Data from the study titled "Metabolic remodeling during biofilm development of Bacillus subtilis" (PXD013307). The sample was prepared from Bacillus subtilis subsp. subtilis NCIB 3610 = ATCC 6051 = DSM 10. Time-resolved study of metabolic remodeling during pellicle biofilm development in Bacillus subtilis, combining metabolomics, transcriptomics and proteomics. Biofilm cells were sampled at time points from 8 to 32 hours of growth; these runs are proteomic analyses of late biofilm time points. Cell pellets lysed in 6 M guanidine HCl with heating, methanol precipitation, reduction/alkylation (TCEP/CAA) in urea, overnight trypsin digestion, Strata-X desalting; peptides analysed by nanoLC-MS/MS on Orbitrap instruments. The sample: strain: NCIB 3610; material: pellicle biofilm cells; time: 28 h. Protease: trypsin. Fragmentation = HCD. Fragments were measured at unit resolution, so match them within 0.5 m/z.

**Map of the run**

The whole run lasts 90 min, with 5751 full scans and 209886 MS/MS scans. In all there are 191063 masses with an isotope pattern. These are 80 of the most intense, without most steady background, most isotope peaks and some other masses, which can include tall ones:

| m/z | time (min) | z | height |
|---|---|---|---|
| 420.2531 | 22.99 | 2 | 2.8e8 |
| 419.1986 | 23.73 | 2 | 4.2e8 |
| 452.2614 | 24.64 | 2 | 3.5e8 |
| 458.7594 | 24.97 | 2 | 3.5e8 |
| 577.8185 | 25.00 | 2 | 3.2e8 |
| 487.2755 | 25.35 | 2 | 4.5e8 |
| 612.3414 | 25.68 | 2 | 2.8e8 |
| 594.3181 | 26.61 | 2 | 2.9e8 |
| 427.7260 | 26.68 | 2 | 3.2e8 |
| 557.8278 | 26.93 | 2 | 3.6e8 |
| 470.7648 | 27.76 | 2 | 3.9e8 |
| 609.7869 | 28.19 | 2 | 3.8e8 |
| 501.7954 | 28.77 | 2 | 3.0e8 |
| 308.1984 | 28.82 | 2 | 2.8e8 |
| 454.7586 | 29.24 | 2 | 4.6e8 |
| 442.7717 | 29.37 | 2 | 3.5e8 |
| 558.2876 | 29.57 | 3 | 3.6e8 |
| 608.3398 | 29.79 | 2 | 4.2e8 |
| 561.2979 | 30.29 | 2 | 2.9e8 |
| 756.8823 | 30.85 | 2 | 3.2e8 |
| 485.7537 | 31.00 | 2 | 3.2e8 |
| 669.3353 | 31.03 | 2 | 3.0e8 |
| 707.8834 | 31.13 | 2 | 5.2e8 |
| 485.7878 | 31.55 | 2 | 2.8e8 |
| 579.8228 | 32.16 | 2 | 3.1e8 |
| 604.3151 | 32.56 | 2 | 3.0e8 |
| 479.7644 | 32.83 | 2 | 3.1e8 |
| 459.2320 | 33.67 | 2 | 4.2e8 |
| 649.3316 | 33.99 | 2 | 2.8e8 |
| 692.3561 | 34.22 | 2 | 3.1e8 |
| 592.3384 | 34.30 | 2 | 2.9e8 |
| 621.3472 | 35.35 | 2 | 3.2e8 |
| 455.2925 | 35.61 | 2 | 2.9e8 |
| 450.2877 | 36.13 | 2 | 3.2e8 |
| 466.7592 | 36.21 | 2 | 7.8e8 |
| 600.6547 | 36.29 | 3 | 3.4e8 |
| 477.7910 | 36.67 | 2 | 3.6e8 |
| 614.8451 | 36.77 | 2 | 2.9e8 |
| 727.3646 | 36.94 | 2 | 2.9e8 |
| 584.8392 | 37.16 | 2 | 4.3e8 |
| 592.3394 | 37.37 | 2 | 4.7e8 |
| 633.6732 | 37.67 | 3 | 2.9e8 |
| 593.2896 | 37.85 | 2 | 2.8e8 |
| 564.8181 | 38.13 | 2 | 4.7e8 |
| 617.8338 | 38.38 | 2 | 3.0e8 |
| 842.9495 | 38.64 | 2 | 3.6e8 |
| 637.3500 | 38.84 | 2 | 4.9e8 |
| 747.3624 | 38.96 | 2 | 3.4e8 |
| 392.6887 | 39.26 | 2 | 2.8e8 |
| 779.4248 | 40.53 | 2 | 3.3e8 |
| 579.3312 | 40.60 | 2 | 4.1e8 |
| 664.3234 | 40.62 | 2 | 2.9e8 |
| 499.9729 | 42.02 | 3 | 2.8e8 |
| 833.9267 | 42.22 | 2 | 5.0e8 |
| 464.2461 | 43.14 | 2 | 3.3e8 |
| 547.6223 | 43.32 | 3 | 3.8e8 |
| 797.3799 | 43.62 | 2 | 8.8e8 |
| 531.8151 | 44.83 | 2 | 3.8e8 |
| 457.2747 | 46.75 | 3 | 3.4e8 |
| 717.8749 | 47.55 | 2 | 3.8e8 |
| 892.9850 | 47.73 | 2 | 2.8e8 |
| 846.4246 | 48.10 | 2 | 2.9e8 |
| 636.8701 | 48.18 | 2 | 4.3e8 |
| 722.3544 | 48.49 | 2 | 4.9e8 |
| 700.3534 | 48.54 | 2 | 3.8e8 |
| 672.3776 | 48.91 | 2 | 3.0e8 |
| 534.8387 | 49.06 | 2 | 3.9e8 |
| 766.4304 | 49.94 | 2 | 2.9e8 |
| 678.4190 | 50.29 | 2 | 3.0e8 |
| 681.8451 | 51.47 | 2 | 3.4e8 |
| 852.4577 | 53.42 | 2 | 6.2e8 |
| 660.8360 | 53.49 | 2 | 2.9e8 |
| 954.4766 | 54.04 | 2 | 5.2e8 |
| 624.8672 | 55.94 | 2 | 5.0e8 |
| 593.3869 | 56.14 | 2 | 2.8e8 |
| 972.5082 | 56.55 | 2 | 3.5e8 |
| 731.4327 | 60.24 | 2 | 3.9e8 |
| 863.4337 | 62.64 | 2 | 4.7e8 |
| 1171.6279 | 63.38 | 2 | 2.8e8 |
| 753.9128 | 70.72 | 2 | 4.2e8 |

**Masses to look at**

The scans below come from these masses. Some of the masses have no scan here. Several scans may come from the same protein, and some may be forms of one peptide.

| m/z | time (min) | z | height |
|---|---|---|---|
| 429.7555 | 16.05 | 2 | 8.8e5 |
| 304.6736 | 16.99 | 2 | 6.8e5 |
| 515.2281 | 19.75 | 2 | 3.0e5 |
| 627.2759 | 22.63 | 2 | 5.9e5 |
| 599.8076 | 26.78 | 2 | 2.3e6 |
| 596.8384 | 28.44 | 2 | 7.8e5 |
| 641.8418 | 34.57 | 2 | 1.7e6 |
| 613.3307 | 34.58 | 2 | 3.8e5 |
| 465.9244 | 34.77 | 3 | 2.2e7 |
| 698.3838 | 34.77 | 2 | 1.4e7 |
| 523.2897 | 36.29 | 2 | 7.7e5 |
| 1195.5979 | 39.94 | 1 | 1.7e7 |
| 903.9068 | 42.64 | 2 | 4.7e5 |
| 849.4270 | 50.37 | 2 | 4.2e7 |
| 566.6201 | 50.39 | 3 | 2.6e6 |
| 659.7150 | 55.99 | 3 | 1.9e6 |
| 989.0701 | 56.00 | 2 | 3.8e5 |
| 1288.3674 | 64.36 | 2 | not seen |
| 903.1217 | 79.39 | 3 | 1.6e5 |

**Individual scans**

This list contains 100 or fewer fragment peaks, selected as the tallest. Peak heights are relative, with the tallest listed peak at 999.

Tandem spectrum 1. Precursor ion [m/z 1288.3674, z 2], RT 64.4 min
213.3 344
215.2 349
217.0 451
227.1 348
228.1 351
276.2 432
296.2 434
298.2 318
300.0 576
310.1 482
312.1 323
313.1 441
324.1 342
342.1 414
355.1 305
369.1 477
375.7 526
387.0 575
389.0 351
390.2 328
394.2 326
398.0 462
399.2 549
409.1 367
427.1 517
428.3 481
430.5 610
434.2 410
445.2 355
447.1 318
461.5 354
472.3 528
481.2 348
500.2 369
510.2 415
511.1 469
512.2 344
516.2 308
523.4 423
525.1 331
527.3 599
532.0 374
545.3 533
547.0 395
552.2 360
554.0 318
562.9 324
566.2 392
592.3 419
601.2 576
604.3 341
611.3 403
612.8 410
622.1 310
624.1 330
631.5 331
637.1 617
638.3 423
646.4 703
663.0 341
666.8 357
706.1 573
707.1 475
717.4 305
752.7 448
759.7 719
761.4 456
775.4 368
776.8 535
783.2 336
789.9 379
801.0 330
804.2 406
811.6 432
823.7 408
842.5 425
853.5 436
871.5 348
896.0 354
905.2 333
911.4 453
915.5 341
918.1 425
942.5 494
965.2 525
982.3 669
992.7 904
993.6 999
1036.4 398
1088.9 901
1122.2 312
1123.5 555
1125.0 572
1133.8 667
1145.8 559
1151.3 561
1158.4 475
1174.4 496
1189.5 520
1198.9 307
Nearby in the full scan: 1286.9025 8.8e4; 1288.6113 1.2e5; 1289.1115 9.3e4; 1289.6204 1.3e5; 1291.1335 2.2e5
What it could be: not identified

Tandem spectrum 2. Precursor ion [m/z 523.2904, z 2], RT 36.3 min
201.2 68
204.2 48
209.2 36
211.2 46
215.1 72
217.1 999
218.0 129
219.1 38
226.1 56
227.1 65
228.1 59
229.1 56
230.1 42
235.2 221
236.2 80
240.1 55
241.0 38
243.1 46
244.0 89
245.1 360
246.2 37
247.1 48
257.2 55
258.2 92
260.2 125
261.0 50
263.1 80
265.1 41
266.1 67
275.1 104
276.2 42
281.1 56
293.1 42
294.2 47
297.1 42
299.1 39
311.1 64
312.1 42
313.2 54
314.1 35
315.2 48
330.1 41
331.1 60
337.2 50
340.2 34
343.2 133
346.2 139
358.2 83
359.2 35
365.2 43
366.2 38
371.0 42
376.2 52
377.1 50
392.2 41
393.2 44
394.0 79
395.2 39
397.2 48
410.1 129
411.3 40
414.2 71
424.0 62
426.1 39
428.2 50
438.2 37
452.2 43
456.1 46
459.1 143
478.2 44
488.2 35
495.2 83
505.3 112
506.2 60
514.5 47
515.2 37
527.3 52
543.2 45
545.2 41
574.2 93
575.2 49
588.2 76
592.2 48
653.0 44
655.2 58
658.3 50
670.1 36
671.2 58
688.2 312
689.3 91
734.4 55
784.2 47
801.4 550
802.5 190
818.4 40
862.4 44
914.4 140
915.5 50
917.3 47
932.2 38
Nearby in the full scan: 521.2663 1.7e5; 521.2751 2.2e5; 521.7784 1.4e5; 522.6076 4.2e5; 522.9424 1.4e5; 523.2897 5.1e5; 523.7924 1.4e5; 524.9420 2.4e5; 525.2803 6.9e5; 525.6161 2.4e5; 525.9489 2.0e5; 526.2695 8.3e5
What it could be:
1. MLINDLAQK: 0.99
Source protein: Molybdopterin-synthase adenylyltransferase (moeB, O31702)
Identified fragments: 217.1 -> a_2 | 801.4 -> y_7 | 245.1 -> b_2 | 688.2 -> y_6 | 802.5 -> y_7 isotope | 459.1 -> y_4 | 914.4 -> y_8 | 346.2 -> y_3 | 275.1 -> y_2 | 574.2 -> y_5 | 258.2 -> y_2-NH3 | 689.3 -> y_6 isotope | 358.2 -> b_3 | 227.1 -> b_2-H2O | 915.5 -> y_8 isotope | 330.1 -> a_3

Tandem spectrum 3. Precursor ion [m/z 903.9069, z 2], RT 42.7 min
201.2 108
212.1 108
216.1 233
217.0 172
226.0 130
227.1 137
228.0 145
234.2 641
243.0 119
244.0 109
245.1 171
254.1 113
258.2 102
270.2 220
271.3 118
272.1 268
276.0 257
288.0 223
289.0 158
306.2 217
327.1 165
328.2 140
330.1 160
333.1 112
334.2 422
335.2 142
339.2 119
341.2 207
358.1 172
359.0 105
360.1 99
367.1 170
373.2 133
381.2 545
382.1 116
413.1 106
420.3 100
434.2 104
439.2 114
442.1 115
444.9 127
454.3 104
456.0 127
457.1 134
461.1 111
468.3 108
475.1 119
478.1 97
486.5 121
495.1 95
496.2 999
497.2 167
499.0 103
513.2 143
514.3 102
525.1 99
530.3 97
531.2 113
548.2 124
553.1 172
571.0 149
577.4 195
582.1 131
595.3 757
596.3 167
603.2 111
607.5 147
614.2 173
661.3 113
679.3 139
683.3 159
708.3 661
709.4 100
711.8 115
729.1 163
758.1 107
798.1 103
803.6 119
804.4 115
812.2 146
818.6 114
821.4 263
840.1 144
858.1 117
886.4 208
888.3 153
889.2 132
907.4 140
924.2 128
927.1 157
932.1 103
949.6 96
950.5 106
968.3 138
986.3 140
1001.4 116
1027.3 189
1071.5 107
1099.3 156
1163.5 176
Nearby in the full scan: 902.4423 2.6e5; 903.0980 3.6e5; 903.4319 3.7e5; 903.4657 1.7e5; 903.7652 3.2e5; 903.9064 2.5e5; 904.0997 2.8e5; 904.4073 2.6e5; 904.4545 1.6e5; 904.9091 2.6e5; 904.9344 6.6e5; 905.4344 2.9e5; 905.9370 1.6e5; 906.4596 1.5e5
What it could be:
1. TGEGD(-18.01)GDDEQIIVDFSK: 0.35
2. T(-18.01)GEGDGDDEQIIVDFSK: 0.20
3. TGEGDGD(-18.01)DEQIIVDFSK: 0.15
4. TGEGDGDD(-18.01)EQIIVDFSK: 0.05
Positional isomers that this scan does not fully resolve.
Source protein: Uncharacterized protein YceE (yceE, O34384), if the peptide is right
Identified fragments, taking the likeliest candidate: 496.2 -> y_4 | 595.3 -> y_5 | 708.3 -> y_6 | 234.2 -> y_2 | 381.2 -> y_3 | 821.4 -> y_7 | 216.1 -> y_2-H2O | 288.0 -> b_3 | 614.2 -> b_7 | 497.2 -> y_4 isotope | 596.3 -> y_5 isotope | 327.1 -> b_4-H2O | 729.1 -> b_8 | 1099.3 -> b_11 | 986.3 -> b_10 | 968.3 -> b_10-H2O | 382.1 -> y_3 isotope | 442.1 -> b_5 | 709.4 -> y_6 isotope | 949.6 -> y_8

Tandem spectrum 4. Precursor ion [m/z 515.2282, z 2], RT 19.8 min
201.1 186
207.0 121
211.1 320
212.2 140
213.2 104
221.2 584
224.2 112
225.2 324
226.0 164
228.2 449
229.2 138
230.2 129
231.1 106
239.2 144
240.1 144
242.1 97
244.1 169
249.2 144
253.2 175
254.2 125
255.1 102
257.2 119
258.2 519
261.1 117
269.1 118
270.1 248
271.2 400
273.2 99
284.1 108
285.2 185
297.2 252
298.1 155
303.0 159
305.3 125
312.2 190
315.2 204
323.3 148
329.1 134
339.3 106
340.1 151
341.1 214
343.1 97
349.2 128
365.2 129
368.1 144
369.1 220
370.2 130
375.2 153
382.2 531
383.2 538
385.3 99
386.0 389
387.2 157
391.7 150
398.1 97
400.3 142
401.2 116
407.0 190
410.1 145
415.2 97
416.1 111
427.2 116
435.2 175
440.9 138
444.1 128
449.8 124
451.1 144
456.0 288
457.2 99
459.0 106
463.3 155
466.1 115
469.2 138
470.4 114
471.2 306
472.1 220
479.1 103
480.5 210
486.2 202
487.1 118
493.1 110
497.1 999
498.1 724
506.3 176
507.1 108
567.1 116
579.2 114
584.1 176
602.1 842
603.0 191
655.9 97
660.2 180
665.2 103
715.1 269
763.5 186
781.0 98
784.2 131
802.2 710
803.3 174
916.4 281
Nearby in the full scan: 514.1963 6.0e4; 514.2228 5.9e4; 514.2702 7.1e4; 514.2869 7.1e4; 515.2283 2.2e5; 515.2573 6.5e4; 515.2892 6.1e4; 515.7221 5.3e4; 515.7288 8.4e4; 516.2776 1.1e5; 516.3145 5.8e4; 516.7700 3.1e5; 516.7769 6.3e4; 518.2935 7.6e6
What it could be:
1. LNSLSEDHD: 0.99
Source protein: Uncharacterized protein YqjU (yqjU, P54558)
Identified fragments: 602.1 -> y_5 | 802.2 -> y_7 | 258.2 -> y_4++ | 228.2 -> b_2 | 271.2 -> y_2 | 386.0 -> y_3 | 211.1 -> b_2-NH3 | 916.4 -> y_8 | 715.1 -> y_6 | 297.2 -> b_3-H2O | 315.2 -> b_3 | 603.0 -> y_5 isotope | 506.3 -> parent-H2O++ | 803.3 -> y_7 isotope

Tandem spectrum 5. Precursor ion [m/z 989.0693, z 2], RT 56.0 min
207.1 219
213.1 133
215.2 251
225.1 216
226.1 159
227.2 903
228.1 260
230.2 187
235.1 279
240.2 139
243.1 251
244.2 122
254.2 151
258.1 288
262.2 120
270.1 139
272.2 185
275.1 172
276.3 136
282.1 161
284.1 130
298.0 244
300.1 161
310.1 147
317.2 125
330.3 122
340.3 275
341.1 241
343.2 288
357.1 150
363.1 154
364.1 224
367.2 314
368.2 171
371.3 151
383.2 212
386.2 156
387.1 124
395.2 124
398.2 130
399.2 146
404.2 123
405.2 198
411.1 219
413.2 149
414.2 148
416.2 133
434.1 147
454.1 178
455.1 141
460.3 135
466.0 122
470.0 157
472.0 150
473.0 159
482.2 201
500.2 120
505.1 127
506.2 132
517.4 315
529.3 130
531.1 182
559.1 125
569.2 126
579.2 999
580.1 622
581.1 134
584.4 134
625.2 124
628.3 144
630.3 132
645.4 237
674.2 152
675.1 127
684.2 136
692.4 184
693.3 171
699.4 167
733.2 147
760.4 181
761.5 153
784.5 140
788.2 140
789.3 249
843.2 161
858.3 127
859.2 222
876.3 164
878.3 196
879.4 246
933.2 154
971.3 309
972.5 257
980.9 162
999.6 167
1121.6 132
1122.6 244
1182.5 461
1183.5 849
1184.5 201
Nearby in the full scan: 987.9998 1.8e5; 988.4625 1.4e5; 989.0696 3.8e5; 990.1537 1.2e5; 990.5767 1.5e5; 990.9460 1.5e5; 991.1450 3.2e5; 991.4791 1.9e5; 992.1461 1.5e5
What it could be:
1. ILLASGSITYVVDKLEQK: 0.99
Source protein: HTH-type transcriptional regulator MhqR (mhqR, O31672)
Identified fragments: 227.2 -> b_2 | 517.4 -> y_4 | 340.3 -> b_3 | 645.4 -> y_5 | 411.1 -> b_4 | 383.2 -> a_4 | 760.4 -> y_6 | 275.1 -> y_2 | 1121.6 -> y_9 | 404.2 -> y_3

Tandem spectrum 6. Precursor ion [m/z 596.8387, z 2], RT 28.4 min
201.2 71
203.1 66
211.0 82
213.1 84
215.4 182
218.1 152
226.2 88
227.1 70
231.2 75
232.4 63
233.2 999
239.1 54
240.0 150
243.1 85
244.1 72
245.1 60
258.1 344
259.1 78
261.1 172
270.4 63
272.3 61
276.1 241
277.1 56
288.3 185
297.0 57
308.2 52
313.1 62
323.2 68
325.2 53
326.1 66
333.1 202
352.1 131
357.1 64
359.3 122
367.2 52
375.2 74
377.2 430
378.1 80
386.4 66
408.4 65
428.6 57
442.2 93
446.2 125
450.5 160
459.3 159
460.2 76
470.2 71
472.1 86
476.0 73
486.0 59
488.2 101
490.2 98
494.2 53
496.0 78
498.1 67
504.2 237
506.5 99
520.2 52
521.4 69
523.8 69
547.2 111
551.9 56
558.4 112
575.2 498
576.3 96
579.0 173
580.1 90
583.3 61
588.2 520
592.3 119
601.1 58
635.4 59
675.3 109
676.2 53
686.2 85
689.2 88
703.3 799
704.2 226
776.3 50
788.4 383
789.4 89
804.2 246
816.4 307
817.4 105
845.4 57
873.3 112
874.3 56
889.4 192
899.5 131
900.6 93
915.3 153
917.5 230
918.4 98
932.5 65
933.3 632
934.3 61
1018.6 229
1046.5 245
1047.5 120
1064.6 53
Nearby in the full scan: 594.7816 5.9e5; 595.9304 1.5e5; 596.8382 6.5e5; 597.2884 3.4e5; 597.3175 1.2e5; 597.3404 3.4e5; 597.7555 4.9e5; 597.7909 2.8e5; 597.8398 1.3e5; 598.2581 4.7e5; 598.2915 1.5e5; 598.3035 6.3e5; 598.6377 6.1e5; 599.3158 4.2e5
What it could be:
1. RVTFAQITEK: 0.99
Source protein: HTH-type transcriptional regulator MhqR (mhqR, O31672)
Identified fragments: 703.3 -> b_6 | 588.2 -> parent-H2O++ | 575.2 -> b_5 | 377.2 -> y_3 | 258.1 -> y_2-H2O | 816.4 -> b_7 | 1046.5 -> b_9 | 276.1 -> y_2 | 504.2 -> b_4 | 917.5 -> b_8 | 1018.6 -> y_9-H2O or a_9 | 704.2 -> b_6 isotope | 288.3 -> b_5++ | 899.5 -> b_8-H2O | 1047.5 -> b_9 isotope | 675.3 -> a_6 | 817.4 -> b_7 isotope | 490.2 -> y_4 | 918.4 -> b_8 isotope | 576.3 -> b_5 isotope | 900.6 -> b_8-H2O isotope | 689.2 -> y_6 | 378.1 -> y_3 isotope | 357.1 -> b_3 | 239.1 -> b_2-NH3

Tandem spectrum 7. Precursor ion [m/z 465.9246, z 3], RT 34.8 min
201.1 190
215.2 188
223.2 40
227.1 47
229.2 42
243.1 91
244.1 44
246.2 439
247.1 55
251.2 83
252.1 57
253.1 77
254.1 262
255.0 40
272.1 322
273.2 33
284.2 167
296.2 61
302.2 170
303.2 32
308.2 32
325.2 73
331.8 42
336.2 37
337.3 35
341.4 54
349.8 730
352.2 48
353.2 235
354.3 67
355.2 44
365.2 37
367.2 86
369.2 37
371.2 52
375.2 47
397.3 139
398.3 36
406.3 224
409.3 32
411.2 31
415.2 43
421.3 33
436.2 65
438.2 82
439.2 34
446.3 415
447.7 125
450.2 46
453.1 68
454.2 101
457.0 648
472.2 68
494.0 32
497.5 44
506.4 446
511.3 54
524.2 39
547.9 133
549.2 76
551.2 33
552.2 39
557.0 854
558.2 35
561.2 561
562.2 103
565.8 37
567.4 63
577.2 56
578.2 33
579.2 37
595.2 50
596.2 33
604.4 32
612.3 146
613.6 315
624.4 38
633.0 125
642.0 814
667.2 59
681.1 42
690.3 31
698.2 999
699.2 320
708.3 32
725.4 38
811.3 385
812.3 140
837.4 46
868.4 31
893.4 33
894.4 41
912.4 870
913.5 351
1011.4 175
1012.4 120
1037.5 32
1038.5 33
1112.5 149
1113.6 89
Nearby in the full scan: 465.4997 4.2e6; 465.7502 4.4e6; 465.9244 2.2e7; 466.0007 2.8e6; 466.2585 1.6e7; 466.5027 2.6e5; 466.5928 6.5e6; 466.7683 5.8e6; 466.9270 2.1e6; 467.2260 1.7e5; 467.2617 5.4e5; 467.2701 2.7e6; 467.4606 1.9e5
What it could be:
1. IGITVTIHDAEAR: 0.99
Source protein: Uncharacterized protein YceE (yceE, O34384)
Identified fragments: 698.2 -> y_6 | 912.4 -> y_8 | 557.0 -> y_10++ | 642.0 -> y_12++ | 349.8 -> b_7++ or y_6++ | 457.0 -> y_8++ | 561.2 -> y_5 | 506.4 -> y_9++ | 246.2 -> y_2 | 446.3 -> y_4 | 811.3 -> y_7 | 913.5 -> y_8 isotope | 699.2 -> y_6 isotope | 613.6 -> y_11++ | 406.3 -> y_7++ | 1011.4 -> y_9 | 284.2 -> b_3 | 1112.5 -> y_10 | 812.3 -> y_7 isotope | 397.3 -> y_7-H2O++ | 547.9 -> y_10-H2O++ | 447.7 -> y_8-H2O++ | 1012.4 -> y_9 isotope | 562.2 -> y_5 isotope | 1113.6 -> y_10 isotope | 367.2 -> b_4-H2O | 511.3 -> b_10++ | 375.2 -> y_3

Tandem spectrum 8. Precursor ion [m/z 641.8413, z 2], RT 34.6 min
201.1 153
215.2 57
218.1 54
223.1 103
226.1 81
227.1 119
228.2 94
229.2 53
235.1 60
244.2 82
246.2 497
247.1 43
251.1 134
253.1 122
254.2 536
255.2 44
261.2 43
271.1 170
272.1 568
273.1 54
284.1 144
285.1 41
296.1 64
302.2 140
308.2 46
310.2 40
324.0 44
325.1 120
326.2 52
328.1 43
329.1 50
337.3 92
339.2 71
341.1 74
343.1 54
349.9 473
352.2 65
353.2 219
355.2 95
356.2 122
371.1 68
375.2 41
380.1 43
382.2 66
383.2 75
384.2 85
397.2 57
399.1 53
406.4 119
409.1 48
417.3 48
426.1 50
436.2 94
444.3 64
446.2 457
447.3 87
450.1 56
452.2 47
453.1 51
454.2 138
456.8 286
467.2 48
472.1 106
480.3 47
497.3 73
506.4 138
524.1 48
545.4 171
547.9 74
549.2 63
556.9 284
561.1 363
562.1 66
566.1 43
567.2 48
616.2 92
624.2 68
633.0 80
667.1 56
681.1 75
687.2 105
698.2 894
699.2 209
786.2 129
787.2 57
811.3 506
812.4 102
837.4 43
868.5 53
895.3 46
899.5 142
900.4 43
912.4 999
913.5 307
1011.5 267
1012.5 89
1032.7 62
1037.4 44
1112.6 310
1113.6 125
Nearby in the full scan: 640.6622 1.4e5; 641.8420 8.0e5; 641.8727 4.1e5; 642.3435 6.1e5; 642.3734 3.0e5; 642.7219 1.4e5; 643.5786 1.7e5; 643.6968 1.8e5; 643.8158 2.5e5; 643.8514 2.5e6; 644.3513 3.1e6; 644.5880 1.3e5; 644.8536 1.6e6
Against scan 7, this peptide measures about 113.08 Da lighter. Shared peaks include that scan's y_7, y_7++, y_8, y_8++, y_9, y_9++, y_10 and y_10++.
What it could be:
1. GITVTIHDAEAR: 0.99
Source protein: Uncharacterized protein YceE (yceE, O34384)
Identified fragments: 912.4 -> y_8 | 698.2 -> y_6 | 272.1 -> b_3 | 254.2 -> b_3-H2O | 811.3 -> y_7 | 246.2 -> y_2 | 349.9 -> y_6++ | 446.2 -> y_4 | 561.1 -> y_5 | 1112.6 -> y_10 | 913.5 -> y_8 isotope | 456.8 -> y_8++ | 556.9 -> y_10++ | 1011.5 -> y_9 | 353.2 -> b_4-H2O | 699.2 -> y_6 isotope | 454.2 -> b_5-H2O | 506.4 -> y_9++ | 1113.6 -> y_10 isotope | 406.4 -> y_7++ | 472.1 -> b_5 | 812.4 -> y_7 isotope | 1012.5 -> y_9 isotope | 447.3 -> y_4 isotope | 244.2 -> a_3 | 633.0 -> parent-H2O++ | 371.1 -> b_4 | 562.1 -> y_5 isotope | 444.3 -> a_5 | 895.3 -> y_8-NH3 | 837.4 -> b_8 | 375.2 -> y_3

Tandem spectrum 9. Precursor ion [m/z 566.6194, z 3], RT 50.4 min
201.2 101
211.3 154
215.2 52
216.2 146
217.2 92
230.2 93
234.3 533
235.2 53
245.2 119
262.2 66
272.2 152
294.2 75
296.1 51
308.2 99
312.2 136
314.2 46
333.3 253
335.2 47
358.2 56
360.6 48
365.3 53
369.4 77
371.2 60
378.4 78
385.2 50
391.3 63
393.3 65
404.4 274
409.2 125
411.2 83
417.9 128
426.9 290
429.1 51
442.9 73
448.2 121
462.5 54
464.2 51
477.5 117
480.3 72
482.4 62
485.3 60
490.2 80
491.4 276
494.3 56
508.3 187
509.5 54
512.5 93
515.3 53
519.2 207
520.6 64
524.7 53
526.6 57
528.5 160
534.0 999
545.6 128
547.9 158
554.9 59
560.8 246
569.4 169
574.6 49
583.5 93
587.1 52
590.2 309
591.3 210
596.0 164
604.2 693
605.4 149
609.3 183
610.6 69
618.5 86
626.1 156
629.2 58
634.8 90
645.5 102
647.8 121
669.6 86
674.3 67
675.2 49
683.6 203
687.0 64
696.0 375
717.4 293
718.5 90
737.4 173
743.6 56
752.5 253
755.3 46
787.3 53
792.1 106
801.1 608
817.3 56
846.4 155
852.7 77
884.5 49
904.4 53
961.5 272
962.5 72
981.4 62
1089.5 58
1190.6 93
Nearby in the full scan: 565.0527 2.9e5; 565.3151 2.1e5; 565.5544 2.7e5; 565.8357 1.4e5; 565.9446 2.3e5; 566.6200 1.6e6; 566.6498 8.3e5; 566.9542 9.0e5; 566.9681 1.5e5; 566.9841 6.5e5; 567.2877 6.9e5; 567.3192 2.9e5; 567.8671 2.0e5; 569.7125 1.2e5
What it could be:
1. FNAIGSGFSGGLAALC(+57.02)R: 0.99
Source protein: Uncharacterized protein YceE (yceE, O34384)
Identified fragments: 234.3 -> a_2 | 590.2 -> y_5 or b_6 | 333.3 -> b_3 | 560.8 -> parent-H2O+++ | 519.2 -> y_4 | 683.6 -> y_14++ | 626.1 -> b_14++ | 409.2 -> y_8++ | 448.2 -> y_3 | 262.2 -> b_2 | 817.3 -> y_8 | 904.4 -> y_9 | 335.2 -> y_2

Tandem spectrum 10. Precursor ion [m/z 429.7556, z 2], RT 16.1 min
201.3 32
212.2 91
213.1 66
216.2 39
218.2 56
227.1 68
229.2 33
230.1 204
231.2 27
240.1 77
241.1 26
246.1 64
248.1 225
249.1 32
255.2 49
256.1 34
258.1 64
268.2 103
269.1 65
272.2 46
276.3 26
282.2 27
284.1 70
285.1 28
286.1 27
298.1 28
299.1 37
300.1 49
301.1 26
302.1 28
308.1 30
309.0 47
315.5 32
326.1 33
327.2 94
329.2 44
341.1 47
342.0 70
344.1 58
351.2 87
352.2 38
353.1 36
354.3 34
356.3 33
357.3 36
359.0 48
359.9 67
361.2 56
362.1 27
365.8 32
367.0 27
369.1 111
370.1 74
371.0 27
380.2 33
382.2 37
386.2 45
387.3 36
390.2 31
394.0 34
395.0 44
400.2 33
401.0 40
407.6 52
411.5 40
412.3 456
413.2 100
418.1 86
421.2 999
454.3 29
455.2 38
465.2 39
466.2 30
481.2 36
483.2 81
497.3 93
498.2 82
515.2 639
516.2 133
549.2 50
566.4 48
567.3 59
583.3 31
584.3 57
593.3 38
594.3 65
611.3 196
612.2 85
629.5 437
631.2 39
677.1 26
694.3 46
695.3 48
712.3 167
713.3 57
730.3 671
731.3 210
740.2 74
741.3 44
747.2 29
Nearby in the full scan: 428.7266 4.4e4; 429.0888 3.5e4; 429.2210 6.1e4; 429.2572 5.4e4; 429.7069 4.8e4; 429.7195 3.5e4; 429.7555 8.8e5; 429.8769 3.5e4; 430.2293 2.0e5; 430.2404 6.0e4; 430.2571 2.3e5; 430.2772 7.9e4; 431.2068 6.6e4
What it could be:
1. KTNPGLTK: 0.99
Source protein: Uncharacterized protein YceE (yceE, O34384)
Identified fragments: 421.2 -> parent-H2O++ | 730.3 -> y_7 | 515.2 -> y_5 | 629.5 -> y_6 | 248.1 -> y_2 | 731.3 -> y_7 isotope | 230.1 -> b_2 | 611.3 -> b_6 | 712.3 -> b_7 | 516.2 -> y_5 isotope | 327.2 -> b_3-NH3 | 497.3 -> y_5-H2O | 212.2 -> b_2-H2O | 418.1 -> y_4 | 612.2 -> b_6 isotope | 594.3 -> b_6-NH3 | 344.1 -> b_3 | 361.2 -> y_3 | 695.3 -> b_7-NH3 | 694.3 -> b_7-H2O | 593.3 -> b_6-H2O | 481.2 -> b_5-NH3 | 400.2 -> y_4-H2O | 326.1 -> b_3-H2O

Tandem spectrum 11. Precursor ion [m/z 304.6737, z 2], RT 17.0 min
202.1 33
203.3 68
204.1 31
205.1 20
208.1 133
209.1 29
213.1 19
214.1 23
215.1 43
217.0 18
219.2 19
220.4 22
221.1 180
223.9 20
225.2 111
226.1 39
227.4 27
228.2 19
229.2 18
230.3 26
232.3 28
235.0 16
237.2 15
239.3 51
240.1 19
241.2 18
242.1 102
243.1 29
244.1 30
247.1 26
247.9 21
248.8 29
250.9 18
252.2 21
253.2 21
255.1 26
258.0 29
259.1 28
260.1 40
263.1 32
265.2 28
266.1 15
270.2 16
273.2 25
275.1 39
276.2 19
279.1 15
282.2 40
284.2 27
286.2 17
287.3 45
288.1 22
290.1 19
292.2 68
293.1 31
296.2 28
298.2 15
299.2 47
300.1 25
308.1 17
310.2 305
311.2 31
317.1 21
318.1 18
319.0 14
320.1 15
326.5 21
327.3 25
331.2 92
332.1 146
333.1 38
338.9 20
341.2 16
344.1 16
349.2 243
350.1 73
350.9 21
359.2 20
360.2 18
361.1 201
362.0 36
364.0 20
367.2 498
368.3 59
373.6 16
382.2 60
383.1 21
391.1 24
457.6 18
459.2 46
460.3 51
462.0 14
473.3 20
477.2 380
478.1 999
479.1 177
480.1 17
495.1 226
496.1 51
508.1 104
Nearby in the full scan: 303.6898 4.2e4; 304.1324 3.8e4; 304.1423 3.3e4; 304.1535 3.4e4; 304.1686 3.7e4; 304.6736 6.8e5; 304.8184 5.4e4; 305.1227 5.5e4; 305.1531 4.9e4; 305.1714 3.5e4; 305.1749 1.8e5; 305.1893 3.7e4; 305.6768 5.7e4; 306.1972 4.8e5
What it could be: no reliable match

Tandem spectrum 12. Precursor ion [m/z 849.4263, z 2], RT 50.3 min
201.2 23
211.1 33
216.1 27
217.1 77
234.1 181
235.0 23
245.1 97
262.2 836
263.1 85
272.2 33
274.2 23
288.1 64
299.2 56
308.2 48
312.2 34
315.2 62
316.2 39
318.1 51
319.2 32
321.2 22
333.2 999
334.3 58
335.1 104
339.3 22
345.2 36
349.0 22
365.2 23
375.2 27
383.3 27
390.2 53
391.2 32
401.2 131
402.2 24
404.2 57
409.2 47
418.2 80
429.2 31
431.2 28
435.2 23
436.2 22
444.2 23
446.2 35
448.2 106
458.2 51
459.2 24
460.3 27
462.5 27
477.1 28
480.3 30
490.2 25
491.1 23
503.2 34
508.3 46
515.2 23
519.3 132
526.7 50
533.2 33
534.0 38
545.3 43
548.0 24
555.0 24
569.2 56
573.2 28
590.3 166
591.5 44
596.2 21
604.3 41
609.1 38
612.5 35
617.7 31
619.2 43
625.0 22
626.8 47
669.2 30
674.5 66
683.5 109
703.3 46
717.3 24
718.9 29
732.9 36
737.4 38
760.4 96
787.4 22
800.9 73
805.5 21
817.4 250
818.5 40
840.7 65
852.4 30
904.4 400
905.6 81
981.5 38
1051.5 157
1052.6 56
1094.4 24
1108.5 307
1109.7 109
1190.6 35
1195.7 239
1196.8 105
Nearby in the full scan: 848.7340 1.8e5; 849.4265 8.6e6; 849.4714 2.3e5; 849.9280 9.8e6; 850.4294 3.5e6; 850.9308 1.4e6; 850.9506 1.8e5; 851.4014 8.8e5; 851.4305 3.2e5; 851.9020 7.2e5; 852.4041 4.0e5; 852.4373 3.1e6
Same neutral mass as scan 9, at another charge and at about the same time. Recurring here: that scan's b_2, b_3, y_2, y_3, y_4, y_8, y_9 and y_14++.
What it could be:
1. FNAIGSGFSGGLAALC(+57.02)R: 0.99
Source protein: Uncharacterized protein YceE (yceE, O34384)
Identified fragments: 333.2 -> b_3 | 262.2 -> b_2 | 904.4 -> y_9 | 1108.5 -> y_11 | 817.4 -> y_8 | 1195.7 -> y_12 | 234.1 -> a_2 | 590.3 -> y_5 or b_6 | 1051.5 -> y_10 | 519.3 -> y_4 | 683.5 -> y_14++ | 1109.7 -> y_11 isotope | 448.2 -> y_3 | 1196.8 -> y_12 isotope | 335.1 -> y_2 | 245.1 -> b_2-NH3 | 760.4 -> y_7 | 905.6 -> y_9 isotope | 418.2 -> a_4 | 315.2 -> b_3-H2O | 1052.6 -> y_10 isotope | 318.1 -> y_2-NH3 | 703.3 -> y_6 | 818.5 -> y_8 isotope | 446.2 -> b_4 | 503.2 -> b_5 | 429.2 -> b_4-NH3 | 431.2 -> y_3-NH3

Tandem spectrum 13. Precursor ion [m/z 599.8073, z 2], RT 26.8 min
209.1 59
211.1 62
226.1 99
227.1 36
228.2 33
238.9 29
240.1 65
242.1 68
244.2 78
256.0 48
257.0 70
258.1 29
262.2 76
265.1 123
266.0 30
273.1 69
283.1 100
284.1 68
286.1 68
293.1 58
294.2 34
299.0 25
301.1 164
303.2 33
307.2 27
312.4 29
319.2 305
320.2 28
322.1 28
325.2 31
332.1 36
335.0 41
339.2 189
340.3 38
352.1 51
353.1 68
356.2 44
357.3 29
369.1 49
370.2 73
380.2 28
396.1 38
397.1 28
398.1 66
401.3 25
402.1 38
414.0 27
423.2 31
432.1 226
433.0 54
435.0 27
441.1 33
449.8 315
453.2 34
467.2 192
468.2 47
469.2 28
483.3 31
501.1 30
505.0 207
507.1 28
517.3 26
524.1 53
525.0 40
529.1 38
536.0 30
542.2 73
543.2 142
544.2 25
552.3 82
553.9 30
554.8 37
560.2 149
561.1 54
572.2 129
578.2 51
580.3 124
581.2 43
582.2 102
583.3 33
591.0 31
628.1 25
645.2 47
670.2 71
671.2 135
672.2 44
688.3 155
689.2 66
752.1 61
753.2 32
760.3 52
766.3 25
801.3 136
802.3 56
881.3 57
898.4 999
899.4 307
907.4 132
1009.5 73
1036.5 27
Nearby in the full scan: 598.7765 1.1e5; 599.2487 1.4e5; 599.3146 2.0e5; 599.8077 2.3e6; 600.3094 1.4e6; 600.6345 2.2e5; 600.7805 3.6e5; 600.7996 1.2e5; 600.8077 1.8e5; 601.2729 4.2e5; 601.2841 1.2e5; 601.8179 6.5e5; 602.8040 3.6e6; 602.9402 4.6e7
What it could be:
1. GDQPLQQIGDK: 0.99
Source protein: HTH-type transcriptional regulator MhqR (mhqR, O31672)
Identified fragments: 898.4 -> y_8 | 449.8 -> y_8++ | 899.4 -> y_8 isotope | 319.2 -> y_3 | 432.1 -> y_4 | 505.0 -> y_9-H2O++ | 301.1 -> b_3 | 688.3 -> y_6 | 560.2 -> y_5 | 543.2 -> y_5-NH3 | 801.3 -> y_7 | 671.2 -> y_6-NH3 | 283.1 -> b_3-H2O | 262.2 -> y_2 | 273.1 -> a_3 | 689.2 -> y_6 isotope | 398.1 -> b_4 | 802.3 -> y_7 isotope | 433.0 -> y_4 isotope | 561.1 -> y_5 isotope | 672.2 -> y_6-NH3 isotope | 544.2 -> y_5-NH3 isotope

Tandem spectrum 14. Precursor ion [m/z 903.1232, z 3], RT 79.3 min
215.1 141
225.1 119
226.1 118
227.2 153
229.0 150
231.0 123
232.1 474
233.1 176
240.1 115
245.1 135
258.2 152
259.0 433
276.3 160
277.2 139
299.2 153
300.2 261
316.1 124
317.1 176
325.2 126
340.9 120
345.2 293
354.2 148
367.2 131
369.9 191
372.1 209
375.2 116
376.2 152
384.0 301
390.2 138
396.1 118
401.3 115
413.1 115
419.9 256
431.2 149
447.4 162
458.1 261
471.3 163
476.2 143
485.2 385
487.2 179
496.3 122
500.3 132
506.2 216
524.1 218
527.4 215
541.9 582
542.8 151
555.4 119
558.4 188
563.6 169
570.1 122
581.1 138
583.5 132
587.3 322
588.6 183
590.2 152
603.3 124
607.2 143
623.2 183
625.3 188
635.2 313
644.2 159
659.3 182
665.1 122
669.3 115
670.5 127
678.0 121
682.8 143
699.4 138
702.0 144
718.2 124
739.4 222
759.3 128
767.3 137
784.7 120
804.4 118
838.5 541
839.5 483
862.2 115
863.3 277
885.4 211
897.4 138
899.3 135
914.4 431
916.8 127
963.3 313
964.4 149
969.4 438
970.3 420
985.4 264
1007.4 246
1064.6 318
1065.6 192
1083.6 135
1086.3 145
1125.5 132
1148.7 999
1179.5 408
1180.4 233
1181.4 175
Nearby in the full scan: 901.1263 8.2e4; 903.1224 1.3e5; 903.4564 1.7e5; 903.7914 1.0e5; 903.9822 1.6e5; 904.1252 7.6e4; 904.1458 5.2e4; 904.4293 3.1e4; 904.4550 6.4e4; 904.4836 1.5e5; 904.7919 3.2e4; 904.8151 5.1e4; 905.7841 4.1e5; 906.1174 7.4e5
What it could be:
1. RPSLEALAMLADLFDTTC(+57.02)DELLGR: 0.99
Source protein: HTH-type transcriptional regulator AnsR (ansR, Q07683)
Identified fragments: 541.9 -> b_10++ | 838.5 -> b_8 | 232.1 -> y_2 | 969.4 -> b_9 | 914.4 -> b_17-H2O++ | 1179.5 -> y_10 | 485.2 -> b_9++ | 587.3 -> y_5 | 1064.6 -> y_9 | 963.3 -> y_8 | 635.2 -> b_12++ | 345.2 -> y_3 | 419.9 -> b_8++ | 1180.4 -> y_10 isotope | 964.4 -> y_8 isotope | 215.1 -> y_2-NH3 | 1125.5 -> b_20++

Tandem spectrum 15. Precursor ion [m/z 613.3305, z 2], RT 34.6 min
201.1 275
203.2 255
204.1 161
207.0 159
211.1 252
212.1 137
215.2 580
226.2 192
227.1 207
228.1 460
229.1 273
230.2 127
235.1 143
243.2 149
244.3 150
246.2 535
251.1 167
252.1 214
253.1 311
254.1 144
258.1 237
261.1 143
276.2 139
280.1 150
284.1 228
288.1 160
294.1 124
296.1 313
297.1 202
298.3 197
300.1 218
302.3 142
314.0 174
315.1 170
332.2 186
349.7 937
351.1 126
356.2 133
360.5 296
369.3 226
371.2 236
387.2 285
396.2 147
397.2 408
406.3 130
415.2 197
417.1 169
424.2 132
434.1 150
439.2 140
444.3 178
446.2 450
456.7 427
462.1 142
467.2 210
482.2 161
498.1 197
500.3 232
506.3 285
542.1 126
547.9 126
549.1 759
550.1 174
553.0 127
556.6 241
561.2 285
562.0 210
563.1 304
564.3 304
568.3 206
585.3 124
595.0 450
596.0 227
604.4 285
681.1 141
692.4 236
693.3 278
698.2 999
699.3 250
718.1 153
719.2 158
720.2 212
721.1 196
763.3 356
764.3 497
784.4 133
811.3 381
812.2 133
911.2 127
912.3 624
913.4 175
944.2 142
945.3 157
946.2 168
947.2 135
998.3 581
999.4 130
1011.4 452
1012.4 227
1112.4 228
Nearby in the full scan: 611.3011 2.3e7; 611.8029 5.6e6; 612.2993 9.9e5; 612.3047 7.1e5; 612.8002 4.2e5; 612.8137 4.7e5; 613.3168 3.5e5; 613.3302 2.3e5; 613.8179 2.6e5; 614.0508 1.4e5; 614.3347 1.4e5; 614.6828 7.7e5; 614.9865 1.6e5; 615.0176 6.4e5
Against scan 8, the neutral mass is about 57.02 Da lighter. The two peak together, so the shorter may have broken off the longer in the ion source. Shared peaks include that scan's y_6, y_6++, y_7, y_8, y_8++, y_9, y_9++ and y_10. Shifted by that mass: that scan's b_3 to 215.2 (b_2 here), b_5 to 415.2 (b_4 here).
What it could be:
1. ITVTIHDAEAR: 0.99
Source protein: Uncharacterized protein YceE (yceE, O34384)
Identified fragments: 698.2 -> y_6 | 349.7 -> y_6++ | 912.3 -> y_8 | 215.2 -> b_2 | 246.2 -> y_2 | 228.1 -> y_2-H2O | 1011.4 -> y_9 | 446.2 -> y_4 | 456.7 -> y_8++ | 397.2 -> b_4-H2O or y_7-H2O++ | 811.3 -> y_7 | 296.1 -> b_3-H2O | 506.3 -> y_9++ | 561.2 -> y_5 | 604.4 -> parent-H2O++ | 699.3 -> y_6 isotope | 1112.4 -> y_10 | 1012.4 -> y_9 isotope | 415.2 -> b_4 | 913.4 -> y_8 isotope | 812.2 -> y_7 isotope

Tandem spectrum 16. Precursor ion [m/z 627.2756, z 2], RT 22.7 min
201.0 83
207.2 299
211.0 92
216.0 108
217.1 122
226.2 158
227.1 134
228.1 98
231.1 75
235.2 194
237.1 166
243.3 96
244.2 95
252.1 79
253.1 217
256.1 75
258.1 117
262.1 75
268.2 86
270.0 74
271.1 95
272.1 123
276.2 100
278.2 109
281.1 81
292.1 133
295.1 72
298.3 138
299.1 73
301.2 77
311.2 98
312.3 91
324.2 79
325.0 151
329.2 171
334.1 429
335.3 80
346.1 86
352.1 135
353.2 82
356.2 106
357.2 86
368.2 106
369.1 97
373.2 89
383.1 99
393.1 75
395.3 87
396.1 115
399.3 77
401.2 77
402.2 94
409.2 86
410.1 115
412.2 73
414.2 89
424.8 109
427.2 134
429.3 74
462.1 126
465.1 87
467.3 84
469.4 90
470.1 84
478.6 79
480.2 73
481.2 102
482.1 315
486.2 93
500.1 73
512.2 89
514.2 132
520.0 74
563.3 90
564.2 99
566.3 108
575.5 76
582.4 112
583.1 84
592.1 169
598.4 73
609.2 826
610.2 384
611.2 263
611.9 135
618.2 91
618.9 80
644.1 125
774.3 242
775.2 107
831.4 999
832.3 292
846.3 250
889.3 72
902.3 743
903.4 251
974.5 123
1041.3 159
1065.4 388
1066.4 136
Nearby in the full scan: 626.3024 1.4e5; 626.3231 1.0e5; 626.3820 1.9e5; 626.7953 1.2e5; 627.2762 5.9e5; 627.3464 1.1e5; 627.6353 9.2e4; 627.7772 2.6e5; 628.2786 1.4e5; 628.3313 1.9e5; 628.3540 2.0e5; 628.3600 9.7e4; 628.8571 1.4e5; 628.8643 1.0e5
What it could be:
1. STYAGYESGYR: 0.99
Source protein: HTH-type transcriptional regulator AnsR (ansR, Q07683)
Identified fragments: 831.4 -> y_7 | 902.3 -> y_8 | 334.1 -> b_3-H2O | 1065.4 -> y_9 | 482.1 -> y_4 | 832.3 -> y_7 isotope | 611.2 -> y_5 | 903.4 -> y_8 isotope | 774.3 -> y_6 | 1066.4 -> y_9 isotope | 352.1 -> b_3 | 775.2 -> y_6 isotope | 618.2 -> parent-H2O++ | 324.2 -> a_3 | 480.2 -> b_5

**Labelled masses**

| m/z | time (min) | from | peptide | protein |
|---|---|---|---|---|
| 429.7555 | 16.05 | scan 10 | KTNPGLTK | yceE |
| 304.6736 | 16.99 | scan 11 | unassigned | - |
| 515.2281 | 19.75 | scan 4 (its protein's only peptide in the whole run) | LNSLSEDHD | yqjU (rests on one peptide) |
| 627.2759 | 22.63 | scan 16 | STYAGYESGYR | ansR |
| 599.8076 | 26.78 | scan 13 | GDQPLQQIGDK | mhqR |
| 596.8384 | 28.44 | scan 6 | RVTFAQITEK | mhqR |
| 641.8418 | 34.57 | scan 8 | GITVTIHDAEAR | yceE |
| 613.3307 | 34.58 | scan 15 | ITVTIHDAEAR | yceE |
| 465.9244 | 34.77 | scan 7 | IGITVTIHDAEAR | yceE |
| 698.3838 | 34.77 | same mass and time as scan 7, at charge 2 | IGITVTIHDAEAR | yceE |
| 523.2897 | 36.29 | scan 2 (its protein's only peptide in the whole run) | MLINDLAQK | moeB (rests on one peptide) |
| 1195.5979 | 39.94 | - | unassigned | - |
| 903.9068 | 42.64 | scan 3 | TGEGD(-18.01)GDDEQIIVDFSK (only a guess) | yceE, if the peptide is right |
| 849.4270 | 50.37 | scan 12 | FNAIGSGFSGGLAALC(+57.02)R | yceE |
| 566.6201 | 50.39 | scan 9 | FNAIGSGFSGGLAALC(+57.02)R | yceE |
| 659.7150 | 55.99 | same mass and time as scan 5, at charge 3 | ILLASGSITYVVDKLEQK | mhqR |
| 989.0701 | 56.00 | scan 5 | ILLASGSITYVVDKLEQK | mhqR |
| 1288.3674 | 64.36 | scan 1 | unassigned | - |
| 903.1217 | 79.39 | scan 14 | RPSLEALAMLADLFDTTC(+57.02)DELLGR | ansR |

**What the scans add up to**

- Scans 5, 6 and 13: 3 peptides of HTH-type transcriptional regulator MhqR (mhqR, O31672). These scans cover residues 47-75 and 88-97 of its 145 residues.
- Scans 7, 8, 9, 10, 12 and 15: 5 peptides of Uncharacterized protein YceE (yceE, O34384). These scans cover residues 15-22, 106-118 and 170-186 of its 192 residues. Scan 3 may belong here too.
- Scans 14 and 16: 2 peptides of HTH-type transcriptional regulator AnsR (ansR, Q07683). These scans cover residues 29-63 of its 116 residues.